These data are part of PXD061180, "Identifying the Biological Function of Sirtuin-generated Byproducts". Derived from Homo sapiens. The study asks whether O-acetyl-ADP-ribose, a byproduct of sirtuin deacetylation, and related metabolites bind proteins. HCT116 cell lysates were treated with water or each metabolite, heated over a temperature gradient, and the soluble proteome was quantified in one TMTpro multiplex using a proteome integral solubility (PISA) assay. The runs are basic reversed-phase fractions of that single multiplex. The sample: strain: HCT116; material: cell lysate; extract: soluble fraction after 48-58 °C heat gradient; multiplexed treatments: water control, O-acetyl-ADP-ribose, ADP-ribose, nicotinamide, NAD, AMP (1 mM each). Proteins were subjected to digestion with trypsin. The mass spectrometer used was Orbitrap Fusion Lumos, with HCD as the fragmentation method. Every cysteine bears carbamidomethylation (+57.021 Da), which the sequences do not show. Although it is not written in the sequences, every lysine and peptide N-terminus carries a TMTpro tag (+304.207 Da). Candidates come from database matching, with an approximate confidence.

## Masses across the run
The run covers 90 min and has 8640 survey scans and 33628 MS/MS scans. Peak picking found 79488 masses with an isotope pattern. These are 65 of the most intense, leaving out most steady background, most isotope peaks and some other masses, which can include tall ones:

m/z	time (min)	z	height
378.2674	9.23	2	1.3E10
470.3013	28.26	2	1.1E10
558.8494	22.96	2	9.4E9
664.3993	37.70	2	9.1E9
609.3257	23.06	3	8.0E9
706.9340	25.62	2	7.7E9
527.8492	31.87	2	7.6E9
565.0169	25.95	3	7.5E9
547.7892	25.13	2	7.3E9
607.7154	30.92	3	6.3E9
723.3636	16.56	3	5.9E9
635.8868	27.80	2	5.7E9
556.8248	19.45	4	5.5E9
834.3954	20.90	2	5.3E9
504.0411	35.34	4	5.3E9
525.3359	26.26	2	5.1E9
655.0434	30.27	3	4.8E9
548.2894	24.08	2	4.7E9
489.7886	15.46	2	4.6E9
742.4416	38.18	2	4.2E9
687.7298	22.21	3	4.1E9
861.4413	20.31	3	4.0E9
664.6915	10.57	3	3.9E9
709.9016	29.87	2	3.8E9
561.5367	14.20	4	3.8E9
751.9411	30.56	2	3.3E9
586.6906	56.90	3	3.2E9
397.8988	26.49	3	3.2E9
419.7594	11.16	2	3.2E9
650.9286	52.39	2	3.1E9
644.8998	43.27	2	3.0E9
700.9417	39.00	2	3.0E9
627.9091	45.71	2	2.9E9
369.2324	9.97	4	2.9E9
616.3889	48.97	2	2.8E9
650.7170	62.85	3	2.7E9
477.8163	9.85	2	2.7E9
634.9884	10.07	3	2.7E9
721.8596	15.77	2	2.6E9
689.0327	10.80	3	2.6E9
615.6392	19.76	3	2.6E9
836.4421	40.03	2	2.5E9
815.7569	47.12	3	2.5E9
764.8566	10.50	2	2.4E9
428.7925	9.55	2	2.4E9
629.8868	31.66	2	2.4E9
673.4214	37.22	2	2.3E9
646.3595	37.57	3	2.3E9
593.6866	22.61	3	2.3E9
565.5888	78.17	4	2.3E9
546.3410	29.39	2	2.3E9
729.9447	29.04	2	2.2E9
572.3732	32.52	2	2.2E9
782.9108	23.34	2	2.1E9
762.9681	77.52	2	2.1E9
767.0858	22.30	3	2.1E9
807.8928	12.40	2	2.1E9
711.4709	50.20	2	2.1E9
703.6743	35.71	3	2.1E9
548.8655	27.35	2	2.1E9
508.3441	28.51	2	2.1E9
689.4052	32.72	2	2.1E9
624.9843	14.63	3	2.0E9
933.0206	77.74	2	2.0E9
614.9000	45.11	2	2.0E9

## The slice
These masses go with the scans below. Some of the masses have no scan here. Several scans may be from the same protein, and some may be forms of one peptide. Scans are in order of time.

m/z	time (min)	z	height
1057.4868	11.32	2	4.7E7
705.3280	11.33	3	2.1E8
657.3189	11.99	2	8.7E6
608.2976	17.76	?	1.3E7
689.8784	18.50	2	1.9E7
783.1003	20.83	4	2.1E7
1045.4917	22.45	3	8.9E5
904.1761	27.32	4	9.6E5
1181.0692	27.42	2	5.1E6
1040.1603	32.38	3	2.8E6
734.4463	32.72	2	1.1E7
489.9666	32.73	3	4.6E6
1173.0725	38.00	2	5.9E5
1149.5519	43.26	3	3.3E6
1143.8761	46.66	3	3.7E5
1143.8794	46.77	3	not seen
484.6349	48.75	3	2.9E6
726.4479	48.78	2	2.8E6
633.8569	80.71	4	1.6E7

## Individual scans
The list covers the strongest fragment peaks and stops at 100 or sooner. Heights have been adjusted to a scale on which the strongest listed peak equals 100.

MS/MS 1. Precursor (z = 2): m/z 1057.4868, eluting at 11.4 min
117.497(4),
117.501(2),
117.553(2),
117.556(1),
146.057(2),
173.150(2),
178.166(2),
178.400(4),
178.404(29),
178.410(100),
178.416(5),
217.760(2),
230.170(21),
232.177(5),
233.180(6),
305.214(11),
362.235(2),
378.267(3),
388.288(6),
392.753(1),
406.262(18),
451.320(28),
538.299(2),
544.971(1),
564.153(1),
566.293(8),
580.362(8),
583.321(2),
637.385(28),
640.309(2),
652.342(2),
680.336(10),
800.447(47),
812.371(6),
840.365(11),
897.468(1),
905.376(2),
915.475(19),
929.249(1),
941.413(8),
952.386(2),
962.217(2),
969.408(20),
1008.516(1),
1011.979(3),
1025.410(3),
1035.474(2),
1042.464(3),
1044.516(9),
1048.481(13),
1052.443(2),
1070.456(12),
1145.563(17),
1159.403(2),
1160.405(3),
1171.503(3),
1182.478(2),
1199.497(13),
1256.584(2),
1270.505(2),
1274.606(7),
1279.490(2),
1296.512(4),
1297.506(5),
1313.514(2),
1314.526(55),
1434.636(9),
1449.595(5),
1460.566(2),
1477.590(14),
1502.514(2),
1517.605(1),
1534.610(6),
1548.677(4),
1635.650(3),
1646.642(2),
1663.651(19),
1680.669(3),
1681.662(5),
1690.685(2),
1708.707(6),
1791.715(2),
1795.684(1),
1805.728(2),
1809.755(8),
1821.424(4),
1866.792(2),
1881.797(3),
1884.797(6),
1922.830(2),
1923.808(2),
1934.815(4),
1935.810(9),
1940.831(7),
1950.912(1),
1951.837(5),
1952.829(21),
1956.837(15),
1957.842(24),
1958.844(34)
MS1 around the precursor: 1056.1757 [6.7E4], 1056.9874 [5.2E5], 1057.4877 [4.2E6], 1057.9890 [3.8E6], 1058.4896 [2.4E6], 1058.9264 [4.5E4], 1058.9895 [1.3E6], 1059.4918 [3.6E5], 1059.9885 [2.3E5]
Peak annotations:
m/z 451.320: y1
m/z 580.362: y2
m/z 637.385: y3
m/z 800.447: y4
m/z 915.475: y5
m/z 1044.516: y6
m/z 1145.563: y7
m/z 1274.606: y8
m/z 1434.636: y9
m/z 1548.677: y10
m/z 1708.707: y11
m/z 406.262: b1
m/z 566.293: b2
m/z 680.336: b3
m/z 840.365: b4
m/z 969.408: b5
m/z 1070.456: b6
m/z 1199.497: b7
m/z 1314.526: b8
m/z 1477.590: b9
m/z 1534.610: b10
m/z 1663.651: b11
m/z 897.468: y5-H2O
m/z 1690.685: y11-H2O
m/z 952.386: b5-NH3
m/z 1052.443: b6-H2O
m/z 1182.478: b7-NH3
m/z 1296.512: b8-H2O
m/z 1297.506: b8-NH3
m/z 1460.566: b9-NH3
m/z 378.267: a1
m/z 538.299: a2
m/z 652.342: a3
m/z 812.371: a4
m/z 941.413: a5
m/z 1042.464: a6
m/z 1171.503: a7
m/z 1449.595: a9
m/z 1635.650: a11
m/z 1048.481: prec-H2O++
m/z 564.153: CNCE internal
m/z 305.214: tag ion
Peptide call: TCNCETEDYGEK
Confidence in the match: high
From: Heterogeneous nuclear ribonucleoprotein U (HNRNPU, Q00839)

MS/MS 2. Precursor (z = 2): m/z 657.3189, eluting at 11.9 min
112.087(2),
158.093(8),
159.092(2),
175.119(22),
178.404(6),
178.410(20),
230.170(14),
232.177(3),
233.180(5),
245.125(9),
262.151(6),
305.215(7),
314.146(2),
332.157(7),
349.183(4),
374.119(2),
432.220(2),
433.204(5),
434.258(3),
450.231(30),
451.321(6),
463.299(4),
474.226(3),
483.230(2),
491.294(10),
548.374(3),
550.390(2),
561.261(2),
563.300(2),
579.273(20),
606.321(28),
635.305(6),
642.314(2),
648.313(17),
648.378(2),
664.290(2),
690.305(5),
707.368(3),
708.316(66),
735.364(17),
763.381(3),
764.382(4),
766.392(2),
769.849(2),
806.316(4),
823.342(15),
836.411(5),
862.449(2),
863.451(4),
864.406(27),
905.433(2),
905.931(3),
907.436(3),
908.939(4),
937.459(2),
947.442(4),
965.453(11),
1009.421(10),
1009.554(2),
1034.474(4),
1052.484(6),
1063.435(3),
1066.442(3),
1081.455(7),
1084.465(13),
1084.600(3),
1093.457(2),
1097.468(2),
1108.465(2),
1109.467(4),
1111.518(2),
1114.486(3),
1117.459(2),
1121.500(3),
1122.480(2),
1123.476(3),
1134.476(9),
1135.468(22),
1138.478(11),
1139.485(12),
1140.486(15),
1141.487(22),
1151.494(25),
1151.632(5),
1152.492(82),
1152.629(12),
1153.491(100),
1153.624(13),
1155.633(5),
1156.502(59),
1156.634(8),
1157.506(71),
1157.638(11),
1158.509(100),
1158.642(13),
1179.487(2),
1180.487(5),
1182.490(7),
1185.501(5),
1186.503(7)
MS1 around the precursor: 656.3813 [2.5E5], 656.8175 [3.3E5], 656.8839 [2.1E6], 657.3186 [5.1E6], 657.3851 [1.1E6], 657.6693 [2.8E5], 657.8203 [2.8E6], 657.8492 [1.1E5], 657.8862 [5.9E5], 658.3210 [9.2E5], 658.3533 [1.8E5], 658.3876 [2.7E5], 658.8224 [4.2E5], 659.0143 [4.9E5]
Peak annotations:
m/z 175.119: y1
m/z 262.151: y2
m/z 349.183: y3
m/z 450.231: y4
m/z 579.273: y5
m/z 708.316: y6
m/z 823.342: y7
m/z 491.294: b1
m/z 606.321: b2
m/z 735.364: b3
m/z 864.406: b4
m/z 965.453: b5
m/z 1052.484: b6
m/z 158.093: y1-NH3
m/z 245.125: y2-NH3
m/z 332.157: y3-NH3
m/z 432.220: y4-H2O
m/z 433.204: y4-NH3
m/z 561.261: y5-H2O
m/z 690.305: y6-H2O
m/z 806.316: y7-NH3
m/z 947.442: b5-H2O
m/z 1034.474: b6-H2O
m/z 1121.500: b7-H2O
m/z 463.299: a1
m/z 707.368: a3
m/z 836.411: a4
m/z 937.459: a5
m/z 648.313: prec-H2O++
m/z 374.119: DEE internal
m/z 112.087: immonium R-NH3
m/z 159.092: immonium W
m/z 305.215: tag ion
Peptide call: WDEETSSR
Confidence in the match: high
From: 1-phosphatidylinositol 4,5-bisphosphate phosphodiesterase beta-3 (PLCB3, Q01970)

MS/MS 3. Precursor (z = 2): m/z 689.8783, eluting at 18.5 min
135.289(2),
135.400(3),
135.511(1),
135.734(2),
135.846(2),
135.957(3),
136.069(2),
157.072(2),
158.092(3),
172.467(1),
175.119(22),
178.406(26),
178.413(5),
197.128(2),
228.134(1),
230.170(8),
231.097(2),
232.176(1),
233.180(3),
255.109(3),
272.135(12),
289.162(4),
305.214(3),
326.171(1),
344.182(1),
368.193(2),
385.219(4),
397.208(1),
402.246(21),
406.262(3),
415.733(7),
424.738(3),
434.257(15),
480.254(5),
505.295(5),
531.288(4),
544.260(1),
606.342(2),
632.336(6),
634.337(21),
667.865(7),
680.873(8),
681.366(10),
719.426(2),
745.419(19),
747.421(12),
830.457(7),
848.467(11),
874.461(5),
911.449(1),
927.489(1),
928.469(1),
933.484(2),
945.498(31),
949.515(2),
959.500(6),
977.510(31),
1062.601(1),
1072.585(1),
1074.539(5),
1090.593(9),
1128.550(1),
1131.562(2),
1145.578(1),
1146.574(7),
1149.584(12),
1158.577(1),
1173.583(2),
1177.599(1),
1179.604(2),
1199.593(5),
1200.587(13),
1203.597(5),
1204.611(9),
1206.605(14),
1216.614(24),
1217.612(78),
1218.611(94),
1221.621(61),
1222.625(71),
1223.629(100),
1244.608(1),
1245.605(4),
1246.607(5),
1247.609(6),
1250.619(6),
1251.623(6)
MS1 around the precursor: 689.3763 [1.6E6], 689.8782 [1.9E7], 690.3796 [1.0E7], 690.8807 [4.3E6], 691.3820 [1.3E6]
Peak annotations:
m/z 175.119: y1
m/z 289.162: y2
m/z 402.246: y3
m/z 531.288: y4
m/z 632.336: y5
m/z 745.419: y6
m/z 874.461: y7
m/z 945.498: y8
m/z 434.257: b1
m/z 505.295: b2
m/z 634.337: b3
m/z 747.421: b4
m/z 848.467: b5
m/z 977.510: b6
m/z 1090.593: b7
m/z 158.092: y1-NH3
m/z 272.135: y2-NH3
m/z 385.219: y3-NH3
m/z 927.489: y8-H2O
m/z 928.469: y8-NH3
m/z 830.457: b5-H2O
m/z 959.500: b6-H2O
m/z 1072.585: b7-H2O
m/z 406.262: a1
m/z 606.342: a3
m/z 719.426: a4
m/z 949.515: a6
m/z 1062.601: a7
m/z 680.873: prec-H2O++
m/z 681.366: prec-NH3++
m/z 326.171: ELT-H2O internal
m/z 344.182: ELT internal
m/z 305.214: tag ion
Peptide call: EAELTEINR
Confidence in the match: high
From: 1-phosphatidylinositol 4,5-bisphosphate phosphodiesterase beta-3 (PLCB3, Q01970)

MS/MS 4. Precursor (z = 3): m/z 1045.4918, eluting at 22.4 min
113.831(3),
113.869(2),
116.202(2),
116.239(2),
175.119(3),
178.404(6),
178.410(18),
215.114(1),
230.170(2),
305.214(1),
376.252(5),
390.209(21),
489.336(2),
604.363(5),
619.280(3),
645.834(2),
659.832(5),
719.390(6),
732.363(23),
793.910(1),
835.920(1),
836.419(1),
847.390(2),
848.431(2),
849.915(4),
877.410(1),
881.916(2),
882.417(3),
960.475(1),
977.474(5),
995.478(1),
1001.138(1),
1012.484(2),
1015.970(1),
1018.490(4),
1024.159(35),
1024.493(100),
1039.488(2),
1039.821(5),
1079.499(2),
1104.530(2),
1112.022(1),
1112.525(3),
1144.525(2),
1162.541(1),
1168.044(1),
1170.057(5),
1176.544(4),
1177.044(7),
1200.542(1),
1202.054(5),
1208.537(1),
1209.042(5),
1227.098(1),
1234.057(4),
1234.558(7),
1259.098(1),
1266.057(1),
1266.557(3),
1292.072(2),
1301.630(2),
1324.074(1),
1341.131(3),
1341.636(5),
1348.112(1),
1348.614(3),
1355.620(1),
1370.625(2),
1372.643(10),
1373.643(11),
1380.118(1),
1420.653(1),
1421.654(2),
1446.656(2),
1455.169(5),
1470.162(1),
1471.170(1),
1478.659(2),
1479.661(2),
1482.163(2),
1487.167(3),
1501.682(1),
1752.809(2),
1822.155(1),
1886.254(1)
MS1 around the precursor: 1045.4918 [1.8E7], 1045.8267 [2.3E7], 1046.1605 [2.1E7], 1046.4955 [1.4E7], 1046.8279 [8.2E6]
Peak annotations:
m/z 175.119: y1
m/z 390.209: y4
m/z 619.280: y7
m/z 732.363: y8
m/z 847.390: y9
m/z 960.475: y10
m/z 1104.530: y12
m/z 1372.643: y15
m/z 1501.682: y16
m/z 1079.499: y23++
m/z 1208.537: y25++
m/z 1266.057: y26++
m/z 1380.118: y28++
m/z 376.252: b1
m/z 489.336: b2
m/z 604.363: b3
m/z 719.390: b4
m/z 848.431: b5
m/z 977.474: b6
m/z 659.832: b10++
m/z 881.916: b14++
m/z 1015.970: b17++
m/z 1202.054: b21++
m/z 215.114: y2-NH3
m/z 1355.620: y15-NH3
m/z 1752.809: y19-CH4SO
m/z 1176.544: y25-CH4SO++
m/z 1234.057: y26-CH4SO++
m/z 1348.112: y28-CH4SO++
m/z 1301.630: b10-NH3
m/z 1024.159: prec-CH4SO+++
m/z 1039.488: prec-H2O+++
m/z 1039.821: prec-NH3+++
m/z 305.214: tag ion
m/z 882.417: b14++ 13C
m/z 1024.493: prec-CH4SO+++ 13C
m/z 1177.044: y25-CH4SO++ 13C
m/z 1234.558: y26-CH4SO++ 13C
m/z 1266.557: y26++ 13C
m/z 1348.614: y28-CH4SO++ 13C
m/z 1373.643: y15 13C
Peptide call: ALDDEEAGGRPAM(ox)EPGNGSLDLGGDSAGR
Confidence in the match: high
From: Heterogeneous nuclear ribonucleoprotein U (HNRNPU, Q00839)

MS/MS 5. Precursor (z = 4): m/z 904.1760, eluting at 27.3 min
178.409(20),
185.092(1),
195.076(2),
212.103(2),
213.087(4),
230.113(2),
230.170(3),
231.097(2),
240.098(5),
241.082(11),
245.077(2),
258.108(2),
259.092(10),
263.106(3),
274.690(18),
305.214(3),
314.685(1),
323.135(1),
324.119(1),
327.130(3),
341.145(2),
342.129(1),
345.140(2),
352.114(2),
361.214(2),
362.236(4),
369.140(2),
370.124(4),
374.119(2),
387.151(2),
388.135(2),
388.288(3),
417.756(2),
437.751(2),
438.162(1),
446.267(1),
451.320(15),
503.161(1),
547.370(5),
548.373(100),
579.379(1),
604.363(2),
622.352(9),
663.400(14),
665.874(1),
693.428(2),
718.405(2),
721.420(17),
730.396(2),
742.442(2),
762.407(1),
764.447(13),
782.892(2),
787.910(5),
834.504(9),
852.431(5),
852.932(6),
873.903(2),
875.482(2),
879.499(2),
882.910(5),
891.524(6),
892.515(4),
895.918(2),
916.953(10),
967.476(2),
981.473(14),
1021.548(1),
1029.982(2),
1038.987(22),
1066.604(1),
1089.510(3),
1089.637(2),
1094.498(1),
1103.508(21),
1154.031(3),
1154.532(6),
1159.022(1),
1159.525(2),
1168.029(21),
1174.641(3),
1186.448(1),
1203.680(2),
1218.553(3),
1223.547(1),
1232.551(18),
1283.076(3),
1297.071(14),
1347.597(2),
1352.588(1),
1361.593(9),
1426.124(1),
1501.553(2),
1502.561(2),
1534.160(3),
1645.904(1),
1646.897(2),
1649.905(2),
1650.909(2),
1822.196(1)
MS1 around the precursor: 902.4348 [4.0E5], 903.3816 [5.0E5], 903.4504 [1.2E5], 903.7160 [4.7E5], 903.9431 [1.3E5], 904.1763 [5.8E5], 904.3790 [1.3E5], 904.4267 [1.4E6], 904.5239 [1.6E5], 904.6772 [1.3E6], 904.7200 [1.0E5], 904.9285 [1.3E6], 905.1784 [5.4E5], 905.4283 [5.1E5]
Peak annotations:
m/z 451.320: y1
m/z 548.373: y2
m/z 274.690: y2++
m/z 663.400: y3
m/z 764.447: y4
m/z 1021.548: y6
m/z 362.236: b1
m/z 622.352: b3
m/z 721.420: b4
m/z 834.504: b5
m/z 891.524: b6
m/z 1174.641: b9
m/z 665.874: b10++
m/z 730.396: b11++
m/z 787.910: b12++
m/z 852.431: b13++
m/z 916.953: b14++
m/z 981.473: b15++
m/z 1038.987: b16++
m/z 1103.508: b17++
m/z 1168.029: b18++
m/z 1232.551: b19++
m/z 1297.071: b20++
m/z 1361.593: b21++
m/z 875.482: y5-NH3
m/z 437.751: y5-H2O++
m/z 1029.982: b16-H2O++
m/z 1094.498: b17-H2O++
m/z 1159.022: b18-H2O++
m/z 1159.525: b18-NH3++
m/z 1223.547: b19-H2O++
m/z 1352.588: b21-H2O++
m/z 693.428: a4
m/z 185.092: DP-CO internal
m/z 212.103: QT-H2O internal
m/z 213.087: DP internal
m/z 230.113: QT internal
m/z 231.097: EE-CO internal
m/z 240.098: EQ-H2O internal
m/z 241.082: EE-H2O internal
m/z 245.077: ED internal
m/z 258.108: EQ internal
m/z 259.092: EE internal
m/z 327.130: QTD-H2O internal
m/z 341.145: GPAD internal
m/z 345.140: QTD internal
m/z 369.140: EEQ-H2O internal
m/z 370.124: EEE-H2O internal
m/z 374.119: EDE internal
m/z 387.151: EEQ internal
m/z 388.135: EEE internal
m/z 503.161: EDEE internal
m/z 305.214: tag ion
m/z 852.932: b13++ 13C
Peptide call: GPYVLGPADREDEEEDEEEEEQTDPK
Confidence in the match: high
From: 1-phosphatidylinositol 4,5-bisphosphate phosphodiesterase beta-3 (PLCB3, Q01970)

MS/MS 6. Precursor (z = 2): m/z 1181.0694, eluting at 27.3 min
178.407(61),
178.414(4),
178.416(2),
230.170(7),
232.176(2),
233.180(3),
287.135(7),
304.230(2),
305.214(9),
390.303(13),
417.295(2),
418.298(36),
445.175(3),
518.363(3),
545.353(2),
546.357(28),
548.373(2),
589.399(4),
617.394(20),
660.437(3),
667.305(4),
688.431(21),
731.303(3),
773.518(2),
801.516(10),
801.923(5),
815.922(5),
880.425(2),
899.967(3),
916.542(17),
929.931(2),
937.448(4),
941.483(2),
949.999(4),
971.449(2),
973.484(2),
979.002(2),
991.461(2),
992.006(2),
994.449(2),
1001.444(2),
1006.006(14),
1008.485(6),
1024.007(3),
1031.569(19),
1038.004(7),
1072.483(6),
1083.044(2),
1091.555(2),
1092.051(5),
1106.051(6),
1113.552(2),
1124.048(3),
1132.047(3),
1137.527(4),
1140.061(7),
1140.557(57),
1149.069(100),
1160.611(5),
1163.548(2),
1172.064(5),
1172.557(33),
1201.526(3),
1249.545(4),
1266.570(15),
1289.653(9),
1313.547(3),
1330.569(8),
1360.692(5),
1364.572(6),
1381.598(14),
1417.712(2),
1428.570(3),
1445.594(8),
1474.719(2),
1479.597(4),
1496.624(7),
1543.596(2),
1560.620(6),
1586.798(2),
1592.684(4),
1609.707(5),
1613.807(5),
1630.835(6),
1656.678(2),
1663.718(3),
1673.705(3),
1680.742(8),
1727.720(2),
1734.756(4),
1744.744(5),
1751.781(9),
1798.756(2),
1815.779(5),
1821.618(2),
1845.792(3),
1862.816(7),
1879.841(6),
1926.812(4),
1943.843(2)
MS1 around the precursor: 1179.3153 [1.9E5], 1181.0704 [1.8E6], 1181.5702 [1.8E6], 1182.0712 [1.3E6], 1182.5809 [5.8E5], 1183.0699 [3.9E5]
Peak annotations:
m/z 287.135: y3
m/z 731.303: y7
m/z 1001.444: y10
m/z 1072.483: y11
m/z 1201.526: y12
m/z 1330.569: y13
m/z 1445.594: y14
m/z 1560.620: y15
m/z 1673.705: y16
m/z 1744.744: y17
m/z 1815.779: y18
m/z 1943.843: y19
m/z 418.298: b1
m/z 546.357: b2
m/z 617.394: b3
m/z 688.431: b4
m/z 801.516: b5
m/z 916.542: b6
m/z 1031.569: b7
m/z 1160.611: b8
m/z 1289.653: b9
m/z 1360.692: b10
m/z 1417.712: b11
m/z 1630.835: b13
m/z 815.922: b13++
m/z 899.967: b15++
m/z 973.484: b16++
m/z 1038.004: b17++
m/z 667.305: y7-CH4SO
m/z 880.425: y9-CH4SO
m/z 937.448: y10-CH4SO
m/z 1008.485: y11-CH4SO
m/z 1137.527: y12-CH4SO
m/z 1266.570: y13-CH4SO
m/z 1313.547: y13-NH3
m/z 1381.598: y14-CH4SO
m/z 1428.570: y14-NH3
m/z 1496.624: y15-CH4SO
m/z 1543.596: y15-NH3
m/z 1609.707: y16-CH4SO
m/z 1656.678: y16-NH3
m/z 1680.742: y17-CH4SO
m/z 1727.720: y17-NH3
m/z 1751.781: y18-CH4SO
m/z 1798.756: y18-NH3
m/z 1879.841: y19-CH4SO
m/z 1926.812: y19-NH3
m/z 1613.807: b13-NH3
m/z 390.303: a1
m/z 518.363: a2
m/z 589.399: a3
m/z 660.437: a4
m/z 773.518: a5
m/z 1149.069: prec-CH4SO++
m/z 1172.064: prec-H2O++
m/z 1172.557: prec-NH3++
m/z 445.175: PAM(ox)E internal
m/z 305.214: tag ion
Peptide call: LQAALDDEEAGGRPAM(ox)EPGN
Confidence in the match: high
From: Heterogeneous nuclear ribonucleoprotein U (HNRNPU, Q00839)

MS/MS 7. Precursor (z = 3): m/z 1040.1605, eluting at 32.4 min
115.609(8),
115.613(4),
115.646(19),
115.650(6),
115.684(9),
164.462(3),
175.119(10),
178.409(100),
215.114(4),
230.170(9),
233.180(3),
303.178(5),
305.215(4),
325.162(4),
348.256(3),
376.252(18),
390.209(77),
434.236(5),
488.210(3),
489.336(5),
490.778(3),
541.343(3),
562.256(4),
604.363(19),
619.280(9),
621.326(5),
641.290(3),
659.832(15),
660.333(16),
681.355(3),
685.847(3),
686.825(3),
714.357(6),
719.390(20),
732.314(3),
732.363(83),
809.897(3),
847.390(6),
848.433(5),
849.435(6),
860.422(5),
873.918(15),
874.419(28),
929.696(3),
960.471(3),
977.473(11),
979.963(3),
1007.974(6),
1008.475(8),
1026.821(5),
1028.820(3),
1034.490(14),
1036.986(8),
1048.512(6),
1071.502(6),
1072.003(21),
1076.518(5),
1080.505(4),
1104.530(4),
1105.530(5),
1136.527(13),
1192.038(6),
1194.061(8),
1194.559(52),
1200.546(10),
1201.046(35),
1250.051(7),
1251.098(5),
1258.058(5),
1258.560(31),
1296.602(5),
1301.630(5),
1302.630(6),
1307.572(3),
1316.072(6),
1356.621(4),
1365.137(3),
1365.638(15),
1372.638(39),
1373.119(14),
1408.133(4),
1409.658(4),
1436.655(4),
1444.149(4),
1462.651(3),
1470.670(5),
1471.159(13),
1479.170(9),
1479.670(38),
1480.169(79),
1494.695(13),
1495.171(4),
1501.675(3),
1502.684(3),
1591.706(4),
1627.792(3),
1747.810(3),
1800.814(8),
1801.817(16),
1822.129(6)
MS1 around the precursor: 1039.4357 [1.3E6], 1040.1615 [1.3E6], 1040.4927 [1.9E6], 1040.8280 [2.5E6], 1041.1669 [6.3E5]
Compared with scan 4, this peptide measures about 15.99 Da lighter. Shared peaks include that scan's y4, y7, y8, y9, y10, y12, y15 and y16. Shifted by that mass, divided by the ion's charge: scan 4's b14++ to 873.918, b17++ to 1007.974, b21++ to 1194.061, y23++ to 1071.502, y25++ to 1200.546.
Peak annotations:
m/z 175.119: y1
m/z 303.178: y3
m/z 390.209: y4
m/z 562.256: y6
m/z 619.280: y7
m/z 732.363: y8
m/z 847.390: y9
m/z 960.471: y10
m/z 1104.530: y12
m/z 1372.638: y15
m/z 686.825: y15++
m/z 1501.675: y16
m/z 1800.814: y19
m/z 1071.502: y23++
m/z 1200.546: y25++
m/z 1258.058: y26++
m/z 376.252: b1
m/z 489.336: b2
m/z 604.363: b3
m/z 719.390: b4
m/z 848.433: b5
m/z 977.473: b6
m/z 1048.512: b7
m/z 1105.530: b8
m/z 659.832: b10++
m/z 873.918: b14++
m/z 1007.974: b17++
m/z 1194.061: b21++
m/z 1365.137: b25++
m/z 215.114: y2-NH3
m/z 488.210: y5-NH3
m/z 714.357: y8-H2O
m/z 1258.560: y14-NH3
m/z 1192.038: y25-NH3++
m/z 1301.630: b10-NH3
m/z 1356.621: b25-NH3++
m/z 348.256: a1
m/z 1034.490: prec-NH3+++
m/z 305.215: tag ion
m/z 660.333: b10++ 13C
m/z 874.419: b14++ 13C
m/z 1008.475: b17++ 13C
m/z 1302.630: b10-NH3 13C
m/z 1502.684: y16 13C
m/z 1801.817: y19 13C
Peptide call: ALDDEEAGGRPAMEPGNGSLDLGGDSAGR
Confidence in the match: high
From: Heterogeneous nuclear ribonucleoprotein U (HNRNPU, Q00839)

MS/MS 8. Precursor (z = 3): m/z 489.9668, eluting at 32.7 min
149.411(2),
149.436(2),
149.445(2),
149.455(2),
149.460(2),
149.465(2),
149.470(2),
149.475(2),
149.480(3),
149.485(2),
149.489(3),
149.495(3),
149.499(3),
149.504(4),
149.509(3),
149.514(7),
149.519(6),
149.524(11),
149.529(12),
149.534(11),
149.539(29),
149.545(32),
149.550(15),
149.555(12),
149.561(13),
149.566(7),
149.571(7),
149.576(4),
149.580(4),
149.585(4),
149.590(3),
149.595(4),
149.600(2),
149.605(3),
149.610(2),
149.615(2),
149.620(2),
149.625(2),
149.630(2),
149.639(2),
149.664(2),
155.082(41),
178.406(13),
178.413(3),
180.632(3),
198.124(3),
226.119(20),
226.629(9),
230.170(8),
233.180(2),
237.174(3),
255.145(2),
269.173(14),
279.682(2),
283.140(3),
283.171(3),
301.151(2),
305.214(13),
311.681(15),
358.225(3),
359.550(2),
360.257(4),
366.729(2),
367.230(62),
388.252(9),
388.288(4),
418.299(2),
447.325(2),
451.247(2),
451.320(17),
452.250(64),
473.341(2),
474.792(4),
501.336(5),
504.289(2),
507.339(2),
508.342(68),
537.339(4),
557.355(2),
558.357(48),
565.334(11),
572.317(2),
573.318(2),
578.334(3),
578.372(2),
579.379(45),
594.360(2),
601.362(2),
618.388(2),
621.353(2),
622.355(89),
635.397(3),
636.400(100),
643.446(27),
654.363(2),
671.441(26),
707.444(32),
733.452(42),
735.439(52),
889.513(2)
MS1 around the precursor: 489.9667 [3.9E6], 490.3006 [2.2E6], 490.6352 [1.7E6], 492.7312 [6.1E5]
Peak annotations:
m/z 451.320: y1
m/z 508.342: y2
m/z 579.379: y3
m/z 636.400: y4
m/z 733.452: y5
m/z 367.230: y5++
m/z 452.250: b1
m/z 565.334: b2
m/z 622.355: b3
m/z 735.439: b4
m/z 889.513: b6
m/z 618.388: y4-H2O
m/z 501.336: b2-CH4SO
m/z 558.357: b3-CH4SO
m/z 671.441: b4-CH4SO
m/z 537.339: a2
m/z 594.360: a3
m/z 707.444: a4
m/z 155.082: PG internal
m/z 226.119: PGA internal
m/z 283.140: PGAG internal
m/z 305.214: tag ion
Peptide call: M(ox)IGLPGAGK
Confidence in the match: high
From: Heterogeneous nuclear ribonucleoprotein U (HNRNPU, Q00839)

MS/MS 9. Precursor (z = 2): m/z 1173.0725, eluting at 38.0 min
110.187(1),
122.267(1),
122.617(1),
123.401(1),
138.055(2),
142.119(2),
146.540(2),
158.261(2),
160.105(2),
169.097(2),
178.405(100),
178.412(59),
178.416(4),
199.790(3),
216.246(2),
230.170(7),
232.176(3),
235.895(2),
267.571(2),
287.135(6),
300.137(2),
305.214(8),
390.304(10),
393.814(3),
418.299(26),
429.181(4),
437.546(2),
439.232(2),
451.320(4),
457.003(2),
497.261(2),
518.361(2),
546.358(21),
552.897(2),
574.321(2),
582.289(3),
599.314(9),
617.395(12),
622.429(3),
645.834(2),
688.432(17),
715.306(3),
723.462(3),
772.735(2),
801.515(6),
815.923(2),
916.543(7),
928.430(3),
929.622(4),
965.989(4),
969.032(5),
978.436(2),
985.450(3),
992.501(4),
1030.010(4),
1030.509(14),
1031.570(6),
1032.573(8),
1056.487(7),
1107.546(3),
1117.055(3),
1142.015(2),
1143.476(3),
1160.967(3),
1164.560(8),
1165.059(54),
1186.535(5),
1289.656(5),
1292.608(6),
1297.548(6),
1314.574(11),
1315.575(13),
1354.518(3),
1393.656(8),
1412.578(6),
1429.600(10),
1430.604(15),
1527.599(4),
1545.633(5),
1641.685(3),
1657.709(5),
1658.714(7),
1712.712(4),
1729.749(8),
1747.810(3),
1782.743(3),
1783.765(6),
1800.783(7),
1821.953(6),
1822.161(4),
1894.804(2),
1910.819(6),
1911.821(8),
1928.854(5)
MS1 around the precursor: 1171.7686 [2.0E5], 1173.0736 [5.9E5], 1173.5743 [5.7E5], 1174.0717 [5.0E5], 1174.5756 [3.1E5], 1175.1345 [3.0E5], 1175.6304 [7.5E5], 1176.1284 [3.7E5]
Compared with scan 6, this peptide measures about 15.99 Da lighter. The peaks in common include scan 6's b3, b4, b5, b6, b7, b9, b13++ and y3. Shifted by that mass, divided by the ion's charge: scan 6's b17++ to 1030.010, y7 to 715.306, y10 to 985.450, y11 to 1056.487, y13 to 1314.574.
Peak annotations:
m/z 287.135: y3
m/z 715.306: y7
m/z 928.430: y9
m/z 985.450: y10
m/z 1056.487: y11
m/z 1314.574: y13
m/z 1429.600: y14
m/z 1657.709: y16
m/z 418.299: b1
m/z 546.358: b2
m/z 617.395: b3
m/z 688.432: b4
m/z 801.515: b5
m/z 916.543: b6
m/z 1031.570: b7
m/z 1289.656: b9
m/z 815.923: b13++
m/z 1030.010: b17++
m/z 1297.548: y13-NH3
m/z 1412.578: y14-NH3
m/z 1527.599: y15-NH3
m/z 1910.819: y19-NH3
m/z 390.304: a1
m/z 518.361: a2
m/z 1164.560: prec-NH3++
m/z 300.137: PAM internal
m/z 429.181: PAME internal
m/z 305.214: tag ion
m/z 1032.573: b7 13C
m/z 1315.575: y13 13C
m/z 1430.604: y14 13C
m/z 1658.714: y16 13C
m/z 1911.821: y19-NH3 13C
Peptide call: LQAALDDEEAGGRPAMEPGN
Confidence in the match: high
From: Heterogeneous nuclear ribonucleoprotein U (HNRNPU, Q00839)

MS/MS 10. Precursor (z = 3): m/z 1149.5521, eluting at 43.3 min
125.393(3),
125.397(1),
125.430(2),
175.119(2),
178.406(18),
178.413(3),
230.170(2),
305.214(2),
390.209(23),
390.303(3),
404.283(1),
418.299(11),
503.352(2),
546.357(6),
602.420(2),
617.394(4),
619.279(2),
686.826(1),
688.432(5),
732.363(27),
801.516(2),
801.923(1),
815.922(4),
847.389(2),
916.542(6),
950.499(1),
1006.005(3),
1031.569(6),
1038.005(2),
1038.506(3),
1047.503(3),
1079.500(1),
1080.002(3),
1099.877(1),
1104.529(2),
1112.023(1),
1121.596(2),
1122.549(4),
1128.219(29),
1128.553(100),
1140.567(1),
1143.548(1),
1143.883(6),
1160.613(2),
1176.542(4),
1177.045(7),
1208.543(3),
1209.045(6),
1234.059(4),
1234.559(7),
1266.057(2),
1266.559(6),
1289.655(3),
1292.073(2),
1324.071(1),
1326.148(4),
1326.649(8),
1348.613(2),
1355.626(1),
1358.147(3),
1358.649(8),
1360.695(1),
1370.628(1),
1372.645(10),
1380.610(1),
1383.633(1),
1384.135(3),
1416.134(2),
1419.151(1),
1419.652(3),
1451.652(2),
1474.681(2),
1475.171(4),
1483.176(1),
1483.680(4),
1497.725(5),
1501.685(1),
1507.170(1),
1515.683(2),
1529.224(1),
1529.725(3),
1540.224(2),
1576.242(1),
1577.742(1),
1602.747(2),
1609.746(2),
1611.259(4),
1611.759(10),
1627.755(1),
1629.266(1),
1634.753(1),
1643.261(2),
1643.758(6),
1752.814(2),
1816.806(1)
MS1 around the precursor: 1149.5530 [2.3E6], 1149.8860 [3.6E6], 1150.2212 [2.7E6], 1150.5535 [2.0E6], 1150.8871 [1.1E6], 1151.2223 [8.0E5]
Relative to scan 4, the neutral mass is about 312.18 Da heavier. Recurring here: that scan's y8, y9, y12, y15, y16, y23++, y25++ and y26++. Moved by the same mass: scan 4's b1 to 688.432 (b4 here), b2 to 801.516 (b5 here), b3 to 916.542 (b6 here), b4 to 1031.569 (b7 here), b5 to 1160.613 (b8 here).
Peak annotations:
m/z 175.119: y1
m/z 390.209: y4
m/z 619.279: y7
m/z 732.363: y8
m/z 847.389: y9
m/z 1047.503: y11
m/z 1104.529: y12
m/z 1372.645: y15
m/z 686.826: y15++
m/z 1501.685: y16
m/z 1816.806: y19
m/z 1079.500: y23++
m/z 1208.543: y25++
m/z 1266.057: y26++
m/z 418.299: b1
m/z 546.357: b2
m/z 617.394: b3
m/z 688.432: b4
m/z 801.516: b5
m/z 916.542: b6
m/z 1031.569: b7
m/z 1160.613: b8
m/z 1289.655: b9
m/z 1360.695: b10
m/z 815.922: b13++
m/z 1038.005: b17++
m/z 1358.147: b24++
m/z 1529.224: b28++
m/z 1355.626: y15-NH3
m/z 1483.680: y16-H2O
m/z 1752.814: y19-CH4SO
m/z 1176.542: y25-CH4SO++
m/z 1234.059: y26-CH4SO++
m/z 1627.755: b31-H2O++
m/z 390.303: a1
m/z 1128.219: prec-CH4SO+++
m/z 1143.548: prec-H2O+++
m/z 1143.883: prec-NH3+++
m/z 305.214: tag ion
m/z 1038.506: b17++ 13C
m/z 1080.002: y23++ 13C
m/z 1128.553: prec-CH4SO+++ 13C
m/z 1177.045: y25-CH4SO++ 13C
m/z 1209.045: y25++ 13C
m/z 1234.559: y26-CH4SO++ 13C
m/z 1266.559: y26++ 13C
m/z 1358.649: b24++ 13C
m/z 1529.725: b28++ 13C
Peptide call: LQAALDDEEAGGRPAM(ox)EPGNGSLDLGGDSAGR
Confidence in the match: high
From: Heterogeneous nuclear ribonucleoprotein U (HNRNPU, Q00839)

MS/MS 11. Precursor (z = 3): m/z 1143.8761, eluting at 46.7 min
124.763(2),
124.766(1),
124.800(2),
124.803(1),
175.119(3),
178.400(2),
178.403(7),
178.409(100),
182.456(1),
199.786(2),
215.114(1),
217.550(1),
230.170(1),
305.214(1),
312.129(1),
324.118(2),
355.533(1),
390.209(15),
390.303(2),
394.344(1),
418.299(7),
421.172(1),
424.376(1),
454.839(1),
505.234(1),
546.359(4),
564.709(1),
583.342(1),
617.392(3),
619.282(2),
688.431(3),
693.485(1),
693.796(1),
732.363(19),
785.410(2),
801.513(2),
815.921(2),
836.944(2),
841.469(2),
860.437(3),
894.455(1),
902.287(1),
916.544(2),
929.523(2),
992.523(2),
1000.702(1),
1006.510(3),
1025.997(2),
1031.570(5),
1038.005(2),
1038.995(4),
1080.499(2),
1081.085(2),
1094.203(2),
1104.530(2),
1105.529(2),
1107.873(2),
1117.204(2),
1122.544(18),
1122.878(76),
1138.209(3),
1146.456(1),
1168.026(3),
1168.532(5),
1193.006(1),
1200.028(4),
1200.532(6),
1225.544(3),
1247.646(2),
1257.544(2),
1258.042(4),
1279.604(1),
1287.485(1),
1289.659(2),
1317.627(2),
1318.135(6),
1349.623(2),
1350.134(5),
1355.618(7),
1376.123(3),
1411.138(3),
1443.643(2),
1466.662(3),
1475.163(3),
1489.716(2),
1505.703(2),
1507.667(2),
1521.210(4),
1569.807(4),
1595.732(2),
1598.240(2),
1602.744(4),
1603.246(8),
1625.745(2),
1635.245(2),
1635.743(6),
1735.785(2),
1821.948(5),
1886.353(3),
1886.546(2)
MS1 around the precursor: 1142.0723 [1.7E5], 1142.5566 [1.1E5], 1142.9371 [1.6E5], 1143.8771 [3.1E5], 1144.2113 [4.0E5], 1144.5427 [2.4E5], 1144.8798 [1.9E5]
Against scan 10, the neutral mass is about 17.03 Da lighter. The peaks in common include that scan's b9, b13++, b17++, y1, y4, y7, y8 and y12. Moved by the same mass, divided by the ion's charge: scan 10's b24++ to 1349.623, y15 to 1355.618, y25++ to 1200.028, y26++ to 1257.544.
Peak annotations:
m/z 175.119: y1
m/z 390.209: y4
m/z 505.234: y5
m/z 619.282: y7
m/z 732.363: y8
m/z 1104.530: y12
m/z 1355.618: y15
m/z 1200.028: y25++
m/z 1257.544: y26++
m/z 418.299: b1
m/z 546.359: b2
m/z 617.392: b3
m/z 688.431: b4
m/z 801.513: b5
m/z 916.544: b6
m/z 1031.570: b7
m/z 1289.659: b9
m/z 815.921: b13++
m/z 1038.005: b17++
m/z 1349.623: b24++
m/z 215.114: y2-NH3
m/z 1466.662: y16-H2O
m/z 1735.785: y19-CH4SO
m/z 1168.026: y25-CH4SO++
m/z 1225.544: y26-CH4SO++
m/z 390.303: a1
m/z 1122.544: prec-CH4SO+++
m/z 1138.209: prec-NH3+++
m/z 305.214: tag ion
m/z 1105.529: y12 13C
m/z 1168.532: y25-CH4SO++ 13C
m/z 1200.532: y25++ 13C
m/z 1258.042: y26++ 13C
Peptide call: LQAALDDEEAGGRPAM(ox)EPGN(-nh3)GSLDLGGDSAGR
Confidence in the match: medium
From: Heterogeneous nuclear ribonucleoprotein U (HNRNPU, Q00839), if the peptide is right

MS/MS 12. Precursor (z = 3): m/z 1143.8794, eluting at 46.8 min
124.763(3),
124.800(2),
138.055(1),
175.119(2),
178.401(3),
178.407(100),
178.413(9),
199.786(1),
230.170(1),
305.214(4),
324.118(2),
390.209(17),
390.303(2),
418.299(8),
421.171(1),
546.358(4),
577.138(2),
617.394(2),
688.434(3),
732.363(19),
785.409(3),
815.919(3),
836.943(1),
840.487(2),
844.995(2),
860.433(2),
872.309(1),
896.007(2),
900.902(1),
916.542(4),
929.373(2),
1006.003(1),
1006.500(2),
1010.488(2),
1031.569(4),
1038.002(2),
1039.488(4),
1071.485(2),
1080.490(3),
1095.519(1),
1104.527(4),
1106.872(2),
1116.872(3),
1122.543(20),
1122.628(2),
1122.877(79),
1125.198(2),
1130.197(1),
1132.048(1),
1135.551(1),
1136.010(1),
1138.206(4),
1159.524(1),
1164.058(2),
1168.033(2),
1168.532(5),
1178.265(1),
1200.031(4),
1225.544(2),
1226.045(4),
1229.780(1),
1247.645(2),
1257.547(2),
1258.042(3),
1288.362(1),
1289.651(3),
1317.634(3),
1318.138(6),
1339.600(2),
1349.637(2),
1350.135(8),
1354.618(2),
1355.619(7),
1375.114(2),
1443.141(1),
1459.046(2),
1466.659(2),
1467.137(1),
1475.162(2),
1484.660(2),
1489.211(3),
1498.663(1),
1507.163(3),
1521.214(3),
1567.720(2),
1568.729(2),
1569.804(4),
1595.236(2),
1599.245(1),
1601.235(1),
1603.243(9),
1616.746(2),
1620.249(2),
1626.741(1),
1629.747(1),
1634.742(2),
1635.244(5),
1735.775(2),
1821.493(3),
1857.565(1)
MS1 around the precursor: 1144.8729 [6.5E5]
Peak annotations:
m/z 175.119: y1
m/z 390.209: y4
m/z 732.363: y8
m/z 1104.527: y12
m/z 1355.619: y15
m/z 1484.660: y16
m/z 1200.031: y25++
m/z 1257.547: y26++
m/z 418.299: b1
m/z 546.358: b2
m/z 617.394: b3
m/z 688.434: b4
m/z 916.542: b6
m/z 1031.569: b7
m/z 1289.651: b9
m/z 815.919: b13++
m/z 1038.002: b17++
m/z 1349.637: b24++
m/z 1466.659: y16-H2O
m/z 1168.033: y25-CH4SO++
m/z 1225.544: y26-CH4SO++
m/z 390.303: a1
m/z 1122.543: prec-CH4SO+++
m/z 1138.206: prec-NH3+++
m/z 305.214: tag ion
m/z 1168.532: y25-CH4SO++ 13C
m/z 1226.045: y26-CH4SO++ 13C
m/z 1258.042: y26++ 13C
Peptide call: LQAALDDEEAGGRPAM(ox)EPGN(-nh3)GSLDLGGDSAGR
Confidence in the match: very low
From: Heterogeneous nuclear ribonucleoprotein U (HNRNPU, Q00839), if the peptide is right

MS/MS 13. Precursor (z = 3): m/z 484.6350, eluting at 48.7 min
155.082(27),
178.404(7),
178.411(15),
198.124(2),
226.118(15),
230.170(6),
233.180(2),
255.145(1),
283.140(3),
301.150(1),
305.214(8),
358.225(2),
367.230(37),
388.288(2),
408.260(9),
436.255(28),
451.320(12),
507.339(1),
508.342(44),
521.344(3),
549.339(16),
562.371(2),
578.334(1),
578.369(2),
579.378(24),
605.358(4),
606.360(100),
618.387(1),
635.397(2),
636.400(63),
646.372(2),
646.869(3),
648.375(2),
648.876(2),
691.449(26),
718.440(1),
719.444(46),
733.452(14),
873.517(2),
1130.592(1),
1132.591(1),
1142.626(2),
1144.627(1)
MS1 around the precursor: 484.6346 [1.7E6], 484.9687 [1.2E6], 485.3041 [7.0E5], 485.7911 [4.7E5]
Against scan 8, this peptide measures about 16.00 Da lighter. Shared peaks include that scan's y1, y2, y3, y4, y5 and y5++. Shifted by that mass: that scan's b1 to 436.255, b2 to 549.339, b3 to 606.360, b4 to 719.444, b6 to 873.517.
Peak annotations:
m/z 451.320: y1
m/z 508.342: y2
m/z 579.378: y3
m/z 636.400: y4
m/z 733.452: y5
m/z 367.230: y5++
m/z 436.255: b1
m/z 549.339: b2
m/z 606.360: b3
m/z 719.444: b4
m/z 873.517: b6
m/z 618.387: y4-H2O
m/z 408.260: a1
m/z 521.344: a2
m/z 578.369: a3
m/z 691.449: a4
m/z 155.082: PG internal
m/z 226.118: PGA internal
m/z 283.140: PGAG internal
m/z 305.214: tag ion
Peptide call: MIGLPGAGK
Confidence in the match: high
From: Heterogeneous nuclear ribonucleoprotein U (HNRNPU, Q00839)

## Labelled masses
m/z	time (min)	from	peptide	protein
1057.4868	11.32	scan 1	TCNCETEDYGEK	HNRNPU
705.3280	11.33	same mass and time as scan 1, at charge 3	TCNCETEDYGEK	HNRNPU
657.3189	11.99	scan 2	WDEETSSR	PLCB3
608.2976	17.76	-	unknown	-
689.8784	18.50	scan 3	EAELTEINR	PLCB3
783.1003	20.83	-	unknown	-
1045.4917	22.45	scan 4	ALDDEEAGGRPAM(ox)EPGNGSLDLGGDSAGR	HNRNPU
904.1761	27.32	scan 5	GPYVLGPADREDEEEDEEEEEQTDPK	PLCB3
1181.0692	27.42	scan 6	LQAALDDEEAGGRPAM(ox)EPGN	HNRNPU
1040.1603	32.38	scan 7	ALDDEEAGGRPAMEPGNGSLDLGGDSAGR	HNRNPU
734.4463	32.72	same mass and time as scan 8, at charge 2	M(ox)IGLPGAGK	HNRNPU
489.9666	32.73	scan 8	M(ox)IGLPGAGK	HNRNPU
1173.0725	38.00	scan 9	LQAALDDEEAGGRPAMEPGN	HNRNPU
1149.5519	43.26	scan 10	LQAALDDEEAGGRPAM(ox)EPGNGSLDLGGDSAGR	HNRNPU
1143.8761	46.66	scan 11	LQAALDDEEAGGRPAM(ox)EPGN(-nh3)GSLDLGGDSAGR (uncertain)	HNRNPU, if the peptide is right
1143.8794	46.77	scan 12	LQAALDDEEAGGRPAM(ox)EPGN(-nh3)GSLDLGGDSAGR (only a guess)	HNRNPU, if the peptide is right
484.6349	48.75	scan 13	MIGLPGAGK	HNRNPU
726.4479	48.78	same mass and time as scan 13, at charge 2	MIGLPGAGK	HNRNPU
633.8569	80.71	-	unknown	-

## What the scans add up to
- Scans 1, 4, 6, 7, 8, 9, 10 and 13: 5 peptides of Heterogeneous nuclear ribonucleoprotein U (HNRNPU, Q00839). These scans cover residues 38-69, 388-399 and 502-510 of its 825 residues. Scans 11 and 12 may belong here too.
- Scans 2, 3 and 5: 3 peptides of 1-phosphatidylinositol 4,5-bisphosphate phosphodiesterase beta-3 (PLCB3, Q01970). These scans cover residues 31-38, 546-571 and 1118-1126 of its 1234 residues.